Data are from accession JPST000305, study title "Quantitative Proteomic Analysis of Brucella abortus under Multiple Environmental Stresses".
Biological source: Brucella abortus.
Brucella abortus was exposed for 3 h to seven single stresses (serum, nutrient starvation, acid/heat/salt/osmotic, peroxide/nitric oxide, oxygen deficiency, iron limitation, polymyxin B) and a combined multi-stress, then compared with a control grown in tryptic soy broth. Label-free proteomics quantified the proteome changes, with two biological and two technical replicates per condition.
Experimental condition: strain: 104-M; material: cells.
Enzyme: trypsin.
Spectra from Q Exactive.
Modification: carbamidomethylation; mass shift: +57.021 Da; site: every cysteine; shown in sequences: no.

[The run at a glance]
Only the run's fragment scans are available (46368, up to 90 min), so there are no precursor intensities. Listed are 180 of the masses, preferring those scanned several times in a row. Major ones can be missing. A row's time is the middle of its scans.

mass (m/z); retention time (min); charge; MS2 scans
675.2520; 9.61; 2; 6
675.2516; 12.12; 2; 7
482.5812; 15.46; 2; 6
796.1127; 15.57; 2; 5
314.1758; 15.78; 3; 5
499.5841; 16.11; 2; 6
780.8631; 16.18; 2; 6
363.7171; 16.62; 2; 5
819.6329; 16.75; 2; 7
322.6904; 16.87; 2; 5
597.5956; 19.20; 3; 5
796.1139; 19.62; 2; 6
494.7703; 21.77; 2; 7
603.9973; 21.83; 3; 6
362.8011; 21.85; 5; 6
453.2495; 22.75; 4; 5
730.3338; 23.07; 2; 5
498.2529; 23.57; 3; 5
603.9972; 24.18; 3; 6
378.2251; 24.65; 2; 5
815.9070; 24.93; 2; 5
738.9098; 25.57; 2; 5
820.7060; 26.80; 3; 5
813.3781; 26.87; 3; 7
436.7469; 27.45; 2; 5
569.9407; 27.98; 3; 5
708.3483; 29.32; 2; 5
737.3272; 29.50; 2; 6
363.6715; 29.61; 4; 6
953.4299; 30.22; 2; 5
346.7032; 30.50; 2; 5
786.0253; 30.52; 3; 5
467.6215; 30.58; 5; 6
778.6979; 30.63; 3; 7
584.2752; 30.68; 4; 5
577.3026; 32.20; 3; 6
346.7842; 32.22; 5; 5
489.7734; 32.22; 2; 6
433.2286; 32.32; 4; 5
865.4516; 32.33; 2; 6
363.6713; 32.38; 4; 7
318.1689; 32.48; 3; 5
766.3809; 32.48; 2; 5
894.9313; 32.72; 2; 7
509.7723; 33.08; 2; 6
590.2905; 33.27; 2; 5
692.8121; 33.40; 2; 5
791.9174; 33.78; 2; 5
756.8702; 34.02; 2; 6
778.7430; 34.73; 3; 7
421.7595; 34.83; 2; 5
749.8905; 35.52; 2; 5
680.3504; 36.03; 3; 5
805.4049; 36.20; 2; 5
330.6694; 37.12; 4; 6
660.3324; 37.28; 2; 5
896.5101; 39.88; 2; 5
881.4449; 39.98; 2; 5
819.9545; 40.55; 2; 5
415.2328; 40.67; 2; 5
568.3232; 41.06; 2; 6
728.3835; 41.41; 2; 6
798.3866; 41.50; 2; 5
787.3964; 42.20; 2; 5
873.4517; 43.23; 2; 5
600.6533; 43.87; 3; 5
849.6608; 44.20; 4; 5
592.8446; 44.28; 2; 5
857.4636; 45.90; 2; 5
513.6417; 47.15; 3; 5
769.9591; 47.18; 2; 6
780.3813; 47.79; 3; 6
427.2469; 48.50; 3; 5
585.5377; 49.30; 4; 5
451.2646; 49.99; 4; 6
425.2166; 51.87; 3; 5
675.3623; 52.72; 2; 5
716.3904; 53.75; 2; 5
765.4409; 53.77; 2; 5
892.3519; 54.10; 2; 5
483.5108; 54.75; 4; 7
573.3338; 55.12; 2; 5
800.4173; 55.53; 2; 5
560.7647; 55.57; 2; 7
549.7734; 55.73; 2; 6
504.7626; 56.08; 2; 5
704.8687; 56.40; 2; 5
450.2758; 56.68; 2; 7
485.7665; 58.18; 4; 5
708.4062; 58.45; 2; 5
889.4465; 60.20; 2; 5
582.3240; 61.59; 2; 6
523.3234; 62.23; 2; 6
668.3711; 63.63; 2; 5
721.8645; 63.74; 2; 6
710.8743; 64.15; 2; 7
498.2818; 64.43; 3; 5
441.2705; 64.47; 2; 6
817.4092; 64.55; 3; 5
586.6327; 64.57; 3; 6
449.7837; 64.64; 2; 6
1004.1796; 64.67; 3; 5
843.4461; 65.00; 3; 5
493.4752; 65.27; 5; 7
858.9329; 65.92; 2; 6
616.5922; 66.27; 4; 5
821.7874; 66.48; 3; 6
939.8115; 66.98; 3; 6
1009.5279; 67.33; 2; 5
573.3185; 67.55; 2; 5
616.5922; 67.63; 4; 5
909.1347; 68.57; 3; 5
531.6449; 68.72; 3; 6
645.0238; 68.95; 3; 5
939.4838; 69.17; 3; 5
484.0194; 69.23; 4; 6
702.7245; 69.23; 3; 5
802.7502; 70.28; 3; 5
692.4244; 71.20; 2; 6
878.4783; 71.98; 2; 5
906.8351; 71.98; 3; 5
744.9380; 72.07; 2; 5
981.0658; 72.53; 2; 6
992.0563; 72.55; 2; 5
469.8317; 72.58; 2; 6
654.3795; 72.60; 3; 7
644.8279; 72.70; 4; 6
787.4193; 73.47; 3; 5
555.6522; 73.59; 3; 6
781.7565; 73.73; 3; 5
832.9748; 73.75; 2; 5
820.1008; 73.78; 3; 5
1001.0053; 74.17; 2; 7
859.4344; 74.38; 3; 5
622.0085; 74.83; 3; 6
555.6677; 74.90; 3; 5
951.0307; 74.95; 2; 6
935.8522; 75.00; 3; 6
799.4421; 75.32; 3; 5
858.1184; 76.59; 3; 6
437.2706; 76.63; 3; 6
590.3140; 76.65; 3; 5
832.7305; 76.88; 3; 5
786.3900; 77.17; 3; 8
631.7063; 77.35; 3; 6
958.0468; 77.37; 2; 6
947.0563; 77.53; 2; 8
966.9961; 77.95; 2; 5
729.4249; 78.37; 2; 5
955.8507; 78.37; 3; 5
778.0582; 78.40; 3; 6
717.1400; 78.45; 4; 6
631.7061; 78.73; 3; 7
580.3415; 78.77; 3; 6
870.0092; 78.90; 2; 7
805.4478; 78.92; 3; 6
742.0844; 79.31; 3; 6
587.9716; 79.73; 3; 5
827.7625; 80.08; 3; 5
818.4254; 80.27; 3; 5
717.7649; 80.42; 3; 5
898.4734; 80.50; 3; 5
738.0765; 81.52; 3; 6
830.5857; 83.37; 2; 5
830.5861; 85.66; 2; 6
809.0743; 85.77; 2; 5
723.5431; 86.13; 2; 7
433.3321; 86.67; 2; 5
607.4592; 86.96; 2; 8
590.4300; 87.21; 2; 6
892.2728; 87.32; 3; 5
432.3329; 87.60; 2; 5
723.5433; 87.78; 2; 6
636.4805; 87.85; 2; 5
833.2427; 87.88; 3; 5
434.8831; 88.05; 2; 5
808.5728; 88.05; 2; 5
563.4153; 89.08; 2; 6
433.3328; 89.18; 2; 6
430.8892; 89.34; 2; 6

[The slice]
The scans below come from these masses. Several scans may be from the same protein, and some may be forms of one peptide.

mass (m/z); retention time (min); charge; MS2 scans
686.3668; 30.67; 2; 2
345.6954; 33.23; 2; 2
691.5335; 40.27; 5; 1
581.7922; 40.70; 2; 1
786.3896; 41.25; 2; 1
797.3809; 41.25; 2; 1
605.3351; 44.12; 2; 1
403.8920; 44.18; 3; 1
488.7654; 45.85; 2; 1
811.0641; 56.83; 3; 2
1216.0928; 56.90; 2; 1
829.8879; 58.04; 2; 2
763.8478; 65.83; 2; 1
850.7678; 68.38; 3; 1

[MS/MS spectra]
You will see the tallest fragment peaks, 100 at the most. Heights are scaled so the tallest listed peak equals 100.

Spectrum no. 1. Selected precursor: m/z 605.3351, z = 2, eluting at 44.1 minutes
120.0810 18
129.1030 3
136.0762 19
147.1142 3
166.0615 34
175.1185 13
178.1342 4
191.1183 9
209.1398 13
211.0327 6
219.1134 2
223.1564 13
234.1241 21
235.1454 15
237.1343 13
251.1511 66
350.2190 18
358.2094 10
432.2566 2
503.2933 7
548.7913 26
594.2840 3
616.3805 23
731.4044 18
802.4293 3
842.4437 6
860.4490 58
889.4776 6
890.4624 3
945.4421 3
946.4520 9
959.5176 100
Interpreted peaks:
- 175.1185: y1
- 432.2566: y4
- 503.2933: y5
- 616.3805: y6
- 731.4044: y7
- 860.4490: y8
- 959.5176: y9
- 548.7913: y10^2+
- 251.1511: b2
- 350.2190: b3
- 594.2840: b5
- 358.2094: y3-17
- 842.4437: y8-18
- 223.1564: a2
- 209.1398: HV-28 internal
- 237.1343: HV internal
Best match: IHVEDIAGSLR
Certainty: 0.99
Protein: NAD-dependent epimerase/dehydratase domain-containing protein (BruAb2_0986, Q576R9)

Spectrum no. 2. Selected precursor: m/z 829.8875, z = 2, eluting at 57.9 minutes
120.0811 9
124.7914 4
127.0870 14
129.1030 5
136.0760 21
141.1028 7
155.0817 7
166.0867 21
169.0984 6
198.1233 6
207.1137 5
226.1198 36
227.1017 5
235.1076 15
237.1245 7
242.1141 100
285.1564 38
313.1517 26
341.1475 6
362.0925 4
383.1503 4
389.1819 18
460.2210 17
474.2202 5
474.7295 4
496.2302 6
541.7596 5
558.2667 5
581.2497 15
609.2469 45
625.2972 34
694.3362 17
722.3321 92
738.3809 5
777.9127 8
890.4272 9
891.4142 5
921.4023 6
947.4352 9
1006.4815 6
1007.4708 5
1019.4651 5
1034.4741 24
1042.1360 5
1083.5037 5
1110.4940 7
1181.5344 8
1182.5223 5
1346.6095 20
Interpreted peaks:
- 166.0867: y1
- 237.1245: y2
- 625.2972: y5
- 738.3809: y6
- 1006.4815: y8
- 1346.6095: y11
- 242.1141: b3
- 313.1517: b4
- 921.4023: b9
- 1034.4741: b10
- 285.1564: a4
- 226.1198: GPA internal
- 341.1475: PEN internal
- 383.1503: NMH internal
- 389.1819: PQY internal
- 460.2210: PQYA internal
- 609.2469: PENMH internal
- 722.3321: PENMHI internal
- 120.0811: F immonium
- 136.0760: Y immonium
Best match: SGPAPENMHIPQYAF
Certainty: 0.99
Protein: Ubiquinol-cytochrome c reductase iron-sulfur subunit (BruAb1_1532, F8WJT4)

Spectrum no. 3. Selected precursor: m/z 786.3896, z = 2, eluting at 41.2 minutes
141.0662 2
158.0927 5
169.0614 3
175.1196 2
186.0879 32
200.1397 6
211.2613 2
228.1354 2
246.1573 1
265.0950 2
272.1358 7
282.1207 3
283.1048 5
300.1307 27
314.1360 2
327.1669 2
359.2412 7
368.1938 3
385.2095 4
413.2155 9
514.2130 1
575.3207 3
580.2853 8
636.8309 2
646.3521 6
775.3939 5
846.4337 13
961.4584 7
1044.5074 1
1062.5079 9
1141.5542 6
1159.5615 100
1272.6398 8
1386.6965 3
Interpreted peaks:
- 175.1196: y1
- 246.1573: y2
- 359.2412: y3
- 575.3207: y5
- 646.3521: y6
- 775.3939: y7
- 846.4337: y8
- 961.4584: y9
- 1062.5079: y10
- 1159.5615: y11
- 580.2853: y11^2+
- 1272.6398: y12
- 636.8309: y12^2+
- 1386.6965: y13
- 186.0879: b2
- 300.1307: b3
- 413.2155: b4
- 1044.5074: y10-18
- 1141.5542: y11-18
- 169.0614: b2-17
- 282.1207: b3-18
- 283.1048: b3-17
- 158.0927: a2
- 272.1358: a3
- 200.1397: NL-28 internal
- 228.1354: NL internal
- 314.1360: PTD internal
- 514.2130: PTDAE internal
Best match: NANLPTDAEATDLAR
Certainty: 0.99
Protein: Ubiquinol-cytochrome c reductase iron-sulfur subunit (BruAb1_1532, F8WJT4)

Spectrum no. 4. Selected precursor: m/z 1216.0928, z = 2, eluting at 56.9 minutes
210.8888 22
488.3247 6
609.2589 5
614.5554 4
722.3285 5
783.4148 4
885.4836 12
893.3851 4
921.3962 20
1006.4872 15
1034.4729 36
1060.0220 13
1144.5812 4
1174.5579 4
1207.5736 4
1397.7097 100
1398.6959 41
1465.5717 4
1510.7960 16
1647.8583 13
Compared with scan 2, the neutral mass is about 772.41 Da heavier. Shared peaks include scan 2's b9 and b10. Shifted by that mass: scan 2's y5 to 1397.7097 (y12 here), y6 to 1510.7960 (y13 here).
Interpreted peaks:
- 488.3247: y4
- 1397.7097: y12
- 1510.7960: y13
- 1647.8583: y14
- 1060.0220: y18^2+
- 921.3962: b9
- 1034.4729: b10
- 1006.4872: a10
- 1207.5736: precursor-17^2+
- 722.3285: PENMHI internal
Best match: SGPAPENMHIPQYAFTSDTVIR
Certainty: 0.60
Protein: Ubiquinol-cytochrome c reductase iron-sulfur subunit (BruAb1_1532, F8WJT4), if the peptide is right

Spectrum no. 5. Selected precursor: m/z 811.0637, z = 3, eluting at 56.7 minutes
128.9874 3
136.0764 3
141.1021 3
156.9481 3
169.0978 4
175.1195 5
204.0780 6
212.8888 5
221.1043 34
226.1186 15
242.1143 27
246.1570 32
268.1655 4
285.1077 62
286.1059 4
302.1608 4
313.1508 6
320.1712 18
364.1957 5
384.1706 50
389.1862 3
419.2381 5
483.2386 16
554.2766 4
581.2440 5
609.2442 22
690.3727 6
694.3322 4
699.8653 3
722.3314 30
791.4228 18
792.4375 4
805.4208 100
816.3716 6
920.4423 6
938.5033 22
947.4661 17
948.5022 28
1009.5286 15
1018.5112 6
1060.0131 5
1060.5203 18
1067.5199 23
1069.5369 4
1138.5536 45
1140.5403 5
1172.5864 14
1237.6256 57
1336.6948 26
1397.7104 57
Compared with scan 2, the neutral mass is about 772.41 Da heavier. Recurring here: that scan's b3 and b4. Shifted by that mass: that scan's y1 to 938.5033 (y8 here), y2 to 1009.5286 (y9 here), y5 to 1397.7104 (y12 here).
Interpreted peaks:
- 175.1195: y1
- 690.3727: y6
- 791.4228: y7
- 938.5033: y8
- 1009.5286: y9
- 1172.5864: y10
- 1397.7104: y12
- 1060.0131: y18^2+
- 242.1143: b3
- 313.1508: b4
- 226.1186: GPA internal
- 609.2442: PENMH internal
- 722.3314: PENMHI internal
- 136.0764: Y immonium
Best match: SGPAPENMHIPQYAFTSDTVIR
Certainty: 0.90
Protein: Ubiquinol-cytochrome c reductase iron-sulfur subunit (BruAb1_1532, F8WJT4)

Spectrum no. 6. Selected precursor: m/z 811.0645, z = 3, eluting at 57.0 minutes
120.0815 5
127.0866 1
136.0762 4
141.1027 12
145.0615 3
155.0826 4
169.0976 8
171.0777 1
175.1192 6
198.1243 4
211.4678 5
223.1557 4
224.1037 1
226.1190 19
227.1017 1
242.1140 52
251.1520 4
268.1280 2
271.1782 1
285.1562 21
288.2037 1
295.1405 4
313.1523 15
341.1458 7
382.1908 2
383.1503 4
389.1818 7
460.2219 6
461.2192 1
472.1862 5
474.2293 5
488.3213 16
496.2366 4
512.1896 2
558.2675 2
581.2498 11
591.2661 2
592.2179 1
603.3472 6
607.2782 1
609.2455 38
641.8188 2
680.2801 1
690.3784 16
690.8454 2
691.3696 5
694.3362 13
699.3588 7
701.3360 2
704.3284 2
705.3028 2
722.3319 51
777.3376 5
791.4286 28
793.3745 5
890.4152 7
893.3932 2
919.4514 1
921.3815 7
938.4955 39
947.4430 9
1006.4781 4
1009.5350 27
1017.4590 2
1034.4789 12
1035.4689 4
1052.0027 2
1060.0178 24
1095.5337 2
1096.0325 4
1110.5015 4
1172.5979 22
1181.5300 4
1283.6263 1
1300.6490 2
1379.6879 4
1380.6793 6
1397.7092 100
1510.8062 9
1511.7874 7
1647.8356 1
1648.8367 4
Same precursor as scan 5 and at about the same time. Shared peaks include scan 5's y1, y6, y7, y8, y9, y10, y12 and y18^2+.
Interpreted peaks:
- 175.1192: y1
- 288.2037: y2
- 488.3213: y4
- 603.3472: y5
- 690.3784: y6
- 791.4286: y7
- 938.4955: y8
- 1009.5350: y9
- 1172.5979: y10
- 1300.6490: y11
- 1397.7092: y12
- 699.3588: y12^2+
- 1510.8062: y13
- 1647.8356: y14
- 1060.0178: y18^2+
- 1095.5337: y19^2+
- 145.0615: b2
- 242.1140: b3
- 313.1523: b4
- 921.3815: b9
- 1034.4789: b10
- 271.1782: y2-17
- 1283.6263: y11-17
- 641.8188: y11-18^2+
- 1379.6879: y12-18
- 1380.6793: y12-17
- 690.8454: y12-17^2+
- 224.1037: b3-18
- 295.1405: b4-18
- 1017.4590: b10-17
- 285.1562: a4
- 893.3932: a9
- 1006.4781: a10
- 127.0866: GP-28 internal
- 141.1027: PA-28 internal
- 155.0826: GP internal
- 169.0976: PA internal
- 198.1243: PQ-28 internal
- 223.1557: HI-28 internal
- 226.1190: PQ internal
- 227.1017: PE internal
- 251.1520: HI internal
- 341.1458: PEN internal
- 382.1908: MHI internal
- 383.1503: NMH internal
- 389.1818: PQY internal
- 460.2219: PQYA internal
- 472.1862: PENM internal
- 496.2366: NMHI internal
- 512.1896: ENMH internal
- 609.2455: PENMH internal
- 722.3319: PENMHI internal
- 120.0815: F immonium
- 136.0762: Y immonium
- 1096.0325: y19^2+ M+1
Best match: SGPAPENMHIPQYAFTSDTVIR
Certainty: 0.99
Protein: Ubiquinol-cytochrome c reductase iron-sulfur subunit (BruAb1_1532, F8WJT4)

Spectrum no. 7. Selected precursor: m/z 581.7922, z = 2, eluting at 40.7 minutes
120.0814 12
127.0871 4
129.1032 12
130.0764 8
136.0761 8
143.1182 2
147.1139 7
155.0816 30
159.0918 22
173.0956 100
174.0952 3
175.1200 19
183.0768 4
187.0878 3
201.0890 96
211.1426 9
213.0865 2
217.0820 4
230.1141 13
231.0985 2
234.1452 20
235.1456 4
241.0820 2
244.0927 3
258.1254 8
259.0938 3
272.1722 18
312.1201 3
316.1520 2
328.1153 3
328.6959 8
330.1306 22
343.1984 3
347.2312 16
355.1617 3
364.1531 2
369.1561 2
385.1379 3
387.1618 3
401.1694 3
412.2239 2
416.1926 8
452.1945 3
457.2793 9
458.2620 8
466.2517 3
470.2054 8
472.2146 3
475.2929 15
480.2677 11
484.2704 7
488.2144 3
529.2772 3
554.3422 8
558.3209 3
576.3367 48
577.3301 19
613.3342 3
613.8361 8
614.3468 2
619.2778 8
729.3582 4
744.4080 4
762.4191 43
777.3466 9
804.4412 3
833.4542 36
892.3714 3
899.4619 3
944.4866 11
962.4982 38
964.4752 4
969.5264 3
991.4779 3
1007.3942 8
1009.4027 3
Interpreted peaks:
- 147.1139: y1
- 234.1452: y2
- 347.2312: y3
- 475.2929: y4
- 576.3367: y5
- 762.4191: y6
- 833.4542: y7
- 962.4982: y8
- 201.0890: b2
- 330.1306: b3
- 401.1694: b4
- 129.1032: y1-18
- 457.2793: y4-18
- 458.2620: y4-17
- 558.3209: y5-18
- 744.4080: y6-18
- 944.4866: y8-18
- 183.0768: b2-18
- 312.1201: b3-18
- 173.0956: a2
- 230.1141: TQ internal
- 231.0985: EE-28 internal
- 241.0820: EE-18 internal
- 258.1254: AW internal
- 259.0938: EE internal
- 343.1984: TQL internal
- 416.1926: WTQ internal
- 488.2144: EAWT internal
- 529.2772: WTQL internal
- 159.0918: W immonium
Best match: AEEAWTQLSK
Certainty: 0.99
Protein: NAD-dependent epimerase/dehydratase domain-containing protein (BruAb2_0986, Q576R9)

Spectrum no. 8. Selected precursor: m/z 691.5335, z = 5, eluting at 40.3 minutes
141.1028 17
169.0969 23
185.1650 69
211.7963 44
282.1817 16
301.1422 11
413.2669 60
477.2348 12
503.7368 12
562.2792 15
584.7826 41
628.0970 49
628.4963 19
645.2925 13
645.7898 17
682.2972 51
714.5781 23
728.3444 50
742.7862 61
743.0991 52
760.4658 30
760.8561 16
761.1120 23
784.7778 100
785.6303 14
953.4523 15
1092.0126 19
Interpreted peaks: no ion series assigned
Best match: no confident match

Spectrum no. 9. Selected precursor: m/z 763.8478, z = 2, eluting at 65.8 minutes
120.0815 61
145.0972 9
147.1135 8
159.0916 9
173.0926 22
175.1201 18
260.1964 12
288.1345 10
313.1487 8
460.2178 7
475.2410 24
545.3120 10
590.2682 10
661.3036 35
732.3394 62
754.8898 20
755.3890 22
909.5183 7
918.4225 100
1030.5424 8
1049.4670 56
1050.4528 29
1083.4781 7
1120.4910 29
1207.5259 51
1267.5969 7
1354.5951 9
Interpreted peaks:
- 175.1201: y1
- 475.2410: y3
- 590.2682: y4
- 661.3036: y5
- 732.3394: y6
- 918.4225: y7
- 1049.4670: y8
- 1120.4910: y9
- 1207.5259: y10
- 1354.5951: y11
- 173.0926: b2
- 460.2178: b5-18
- 145.0972: a2
- 120.0815: F immonium
- 159.0916: W immonium
Best match: TAFSAMWAADNWR
Certainty: 0.99
Protein: NAD-dependent epimerase/dehydratase domain-containing protein (BruAb2_0986, Q576R9)

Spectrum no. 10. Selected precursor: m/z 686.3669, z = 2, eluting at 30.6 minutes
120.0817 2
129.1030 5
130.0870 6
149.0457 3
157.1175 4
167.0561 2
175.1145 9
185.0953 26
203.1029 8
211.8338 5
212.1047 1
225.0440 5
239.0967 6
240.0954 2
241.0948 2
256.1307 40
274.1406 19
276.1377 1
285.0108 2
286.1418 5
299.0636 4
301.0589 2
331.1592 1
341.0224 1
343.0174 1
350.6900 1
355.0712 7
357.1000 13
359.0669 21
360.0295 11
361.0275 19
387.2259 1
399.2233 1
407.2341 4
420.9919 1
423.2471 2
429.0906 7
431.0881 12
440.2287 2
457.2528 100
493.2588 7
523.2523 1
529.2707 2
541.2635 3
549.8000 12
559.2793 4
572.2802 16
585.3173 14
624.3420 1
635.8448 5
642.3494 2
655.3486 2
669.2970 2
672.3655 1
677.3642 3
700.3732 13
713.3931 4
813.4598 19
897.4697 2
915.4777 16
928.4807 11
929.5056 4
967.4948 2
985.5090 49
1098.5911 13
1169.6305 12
Interpreted peaks:
- 457.2528: y4
- 572.2802: y5
- 700.3732: y6
- 350.6900: y6^2+
- 813.4598: y7
- 407.2341: y7^2+
- 928.4807: y8
- 985.5090: y9
- 493.2588: y9^2+
- 1098.5911: y10
- 549.8000: y10^2+
- 1169.6305: y11
- 585.3173: y11^2+
- 635.8448: y12^2+
- 203.1029: b2
- 274.1406: b3
- 387.2259: b4
- 559.2793: b6
- 672.3655: b7
- 915.4777: b9
- 440.2287: y4-17
- 967.4948: y9-18
- 185.0953: b2-18
- 256.1307: b3-18
- 541.2635: b6-18
- 897.4697: b9-18
- 677.3642: precursor-18^2+
- 212.1047: PN internal
- 286.1418: LGD internal
- 399.2233: LGDL internal
Best match: TTALGDLKDPNAR
Certainty: 0.99
Protein: Ubiquinol-cytochrome c reductase iron-sulfur subunit (BruAb1_1532, F8WJT4)

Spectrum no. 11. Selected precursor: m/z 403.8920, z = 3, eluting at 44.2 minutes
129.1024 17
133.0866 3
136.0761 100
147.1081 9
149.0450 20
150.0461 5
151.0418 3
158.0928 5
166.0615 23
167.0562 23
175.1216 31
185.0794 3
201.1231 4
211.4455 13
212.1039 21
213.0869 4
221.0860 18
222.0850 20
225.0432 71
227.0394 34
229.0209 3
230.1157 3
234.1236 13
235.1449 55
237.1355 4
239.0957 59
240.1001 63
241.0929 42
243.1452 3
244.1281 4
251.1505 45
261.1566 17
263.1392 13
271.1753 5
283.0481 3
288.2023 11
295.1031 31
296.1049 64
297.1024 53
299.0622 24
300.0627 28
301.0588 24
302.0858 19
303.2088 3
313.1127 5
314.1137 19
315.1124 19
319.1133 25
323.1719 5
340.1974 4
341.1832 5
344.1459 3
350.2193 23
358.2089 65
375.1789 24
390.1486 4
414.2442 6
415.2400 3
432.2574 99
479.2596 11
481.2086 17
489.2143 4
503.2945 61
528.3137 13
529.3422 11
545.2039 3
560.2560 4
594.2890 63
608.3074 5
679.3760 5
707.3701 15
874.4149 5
The same neutral mass as scan 1, at another charge and at about the same time. Shared peaks include that scan's b2, b3, b5, y1, y4 and y5.
Interpreted peaks:
- 175.1216: y1
- 288.2023: y2
- 432.2574: y4
- 503.2945: y5
- 251.1505: b2
- 350.2193: b3
- 479.2596: b4
- 594.2890: b5
- 707.3701: b6
- 158.0928: y1-17
- 271.1753: y2-17
- 358.2089: y3-17
- 414.2442: y4-18
- 243.1452: y5-18^2+
- 679.3760: a6
- 344.1459: VED internal
- 481.2086: HVED internal
Best match: IHVEDIAGSLR
Certainty: 0.99
Protein: NAD-dependent epimerase/dehydratase domain-containing protein (BruAb2_0986, Q576R9)

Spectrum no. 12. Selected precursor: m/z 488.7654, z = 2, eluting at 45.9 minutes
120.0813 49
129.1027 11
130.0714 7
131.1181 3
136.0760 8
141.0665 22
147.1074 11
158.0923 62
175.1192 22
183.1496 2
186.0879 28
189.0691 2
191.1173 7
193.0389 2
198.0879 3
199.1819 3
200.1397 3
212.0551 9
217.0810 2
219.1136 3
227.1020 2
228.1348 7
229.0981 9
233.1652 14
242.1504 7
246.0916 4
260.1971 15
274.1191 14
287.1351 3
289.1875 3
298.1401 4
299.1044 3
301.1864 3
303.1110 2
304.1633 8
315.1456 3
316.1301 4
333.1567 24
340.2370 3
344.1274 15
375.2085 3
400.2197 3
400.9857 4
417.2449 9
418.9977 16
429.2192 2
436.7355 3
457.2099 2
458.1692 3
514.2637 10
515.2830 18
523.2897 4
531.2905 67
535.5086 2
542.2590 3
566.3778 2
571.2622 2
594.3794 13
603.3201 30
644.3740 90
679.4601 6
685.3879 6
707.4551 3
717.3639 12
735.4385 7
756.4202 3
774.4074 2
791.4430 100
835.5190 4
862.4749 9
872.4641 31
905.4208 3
Interpreted peaks:
- 175.1192: y1
- 304.1633: y2
- 417.2449: y3
- 531.2905: y4
- 644.3740: y5
- 791.4430: y6
- 862.4749: y7
- 186.0879: b2
- 333.1567: b3
- 287.1351: y2-17
- 400.2197: y3-17
- 514.2637: y4-17
- 315.1456: b3-18
- 316.1301: b3-17
- 429.2192: b4-17
- 158.0923: a2
- 191.1173: AF-28 internal
- 200.1397: IN-28 internal
- 219.1136: AF internal
- 228.1348: IN internal
- 120.0813: F immonium
Best match: NAFINLER
Certainty: 0.99
Protein: NAD-dependent epimerase/dehydratase domain-containing protein (BruAb2_0986, Q576R9)

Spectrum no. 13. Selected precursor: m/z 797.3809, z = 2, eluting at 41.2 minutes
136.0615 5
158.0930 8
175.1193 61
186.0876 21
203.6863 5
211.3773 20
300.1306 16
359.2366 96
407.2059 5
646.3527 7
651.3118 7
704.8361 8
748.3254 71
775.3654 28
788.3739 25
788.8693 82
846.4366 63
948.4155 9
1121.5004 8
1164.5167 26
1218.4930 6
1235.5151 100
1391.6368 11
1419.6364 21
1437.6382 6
Interpreted peaks:
- 175.1193: y1
- 359.2366: y3
- 646.3527: y6
- 846.4366: y8
- 704.8361: y13^2+
- 186.0876: b2
- 300.1306: b3
- 748.3254: b7
- 1235.5151: b12
- 1419.6364: b14
- 1164.5167: y11-17
- 1391.6368: y13-17
- 1218.4930: b12-17
- 158.0930: a2
- 788.3739: precursor-18^2+
- 788.8693: precursor-17^2+
Best match: NANLPTDAEATDLAR with a sodium ion in place of a proton (+21.982 Da) (unlocalised)
Certainty: 0.40
Protein: Ubiquinol-cytochrome c reductase iron-sulfur subunit (BruAb1_1532, F8WJT4), if the peptide is right

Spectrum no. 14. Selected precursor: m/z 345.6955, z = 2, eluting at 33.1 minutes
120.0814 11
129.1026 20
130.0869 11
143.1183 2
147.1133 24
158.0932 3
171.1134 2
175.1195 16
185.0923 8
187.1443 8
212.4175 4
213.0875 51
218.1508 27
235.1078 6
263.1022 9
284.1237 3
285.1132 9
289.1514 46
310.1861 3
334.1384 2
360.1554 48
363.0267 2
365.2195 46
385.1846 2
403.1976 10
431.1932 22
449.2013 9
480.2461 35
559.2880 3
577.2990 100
Interpreted peaks: no ion series assigned
Best match: no confident match

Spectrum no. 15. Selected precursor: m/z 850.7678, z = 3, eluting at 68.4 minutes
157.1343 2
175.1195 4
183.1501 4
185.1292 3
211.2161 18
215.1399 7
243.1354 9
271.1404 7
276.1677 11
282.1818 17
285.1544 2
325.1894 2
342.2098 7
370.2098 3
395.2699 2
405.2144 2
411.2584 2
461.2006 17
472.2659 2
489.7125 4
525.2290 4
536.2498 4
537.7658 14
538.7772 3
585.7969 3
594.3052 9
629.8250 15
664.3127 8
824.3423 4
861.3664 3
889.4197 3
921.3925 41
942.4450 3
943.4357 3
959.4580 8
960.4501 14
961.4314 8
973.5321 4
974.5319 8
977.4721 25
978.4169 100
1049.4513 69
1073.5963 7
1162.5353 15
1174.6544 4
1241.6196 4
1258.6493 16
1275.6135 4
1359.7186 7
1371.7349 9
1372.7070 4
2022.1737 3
Interpreted peaks: no ion series assigned
Best match: none found

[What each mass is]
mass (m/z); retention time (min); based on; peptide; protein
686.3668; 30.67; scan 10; TTALGDLKDPNAR; Ubiquinol-cytochrome c reductase iron-sulfur subunit (F8WJT4)
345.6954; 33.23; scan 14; unassigned; -
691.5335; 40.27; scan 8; unassigned; -
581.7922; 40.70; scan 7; AEEAWTQLSK; NAD-dependent epimerase/dehydratase domain-containing protein (Q576R9)
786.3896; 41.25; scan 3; NANLPTDAEATDLAR; Ubiquinol-cytochrome c reductase iron-sulfur subunit (F8WJT4)
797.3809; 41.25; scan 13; NANLPTDAEATDLAR, carrying a sodium ion in place of a proton (+21.982 Da) at an undetermined site (only a guess); Ubiquinol-cytochrome c reductase iron-sulfur subunit (F8WJT4), if the peptide is right
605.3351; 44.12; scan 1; IHVEDIAGSLR; NAD-dependent epimerase/dehydratase domain-containing protein (Q576R9)
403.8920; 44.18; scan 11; IHVEDIAGSLR; NAD-dependent epimerase/dehydratase domain-containing protein (Q576R9)
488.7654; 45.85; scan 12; NAFINLER; NAD-dependent epimerase/dehydratase domain-containing protein (Q576R9)
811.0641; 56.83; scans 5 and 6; SGPAPENMHIPQYAFTSDTVIR; Ubiquinol-cytochrome c reductase iron-sulfur subunit (F8WJT4)
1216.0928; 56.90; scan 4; SGPAPENMHIPQYAFTSDTVIR (uncertain); Ubiquinol-cytochrome c reductase iron-sulfur subunit (F8WJT4), if the peptide is right
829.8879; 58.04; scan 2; SGPAPENMHIPQYAF; Ubiquinol-cytochrome c reductase iron-sulfur subunit (F8WJT4)
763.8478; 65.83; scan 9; TAFSAMWAADNWR; NAD-dependent epimerase/dehydratase domain-containing protein (Q576R9)
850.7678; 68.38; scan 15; unassigned; -

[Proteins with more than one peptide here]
- Scans 1, 7, 9, 11 and 12: 4 peptides of NAD-dependent epimerase/dehydratase domain-containing protein (BruAb2_0986, Q576R9). These scans cover residues 135-144, 164-171, 187-197 and 277-289 of its 289 residues.
- Scans 2, 3, 5, 6 and 10: 4 peptides of Ubiquinol-cytochrome c reductase iron-sulfur subunit (BruAb1_1532, F8WJT4). These scans cover residues 87-114 and 164-185 of its 187 residues. Scans 4 and 13 may belong here too.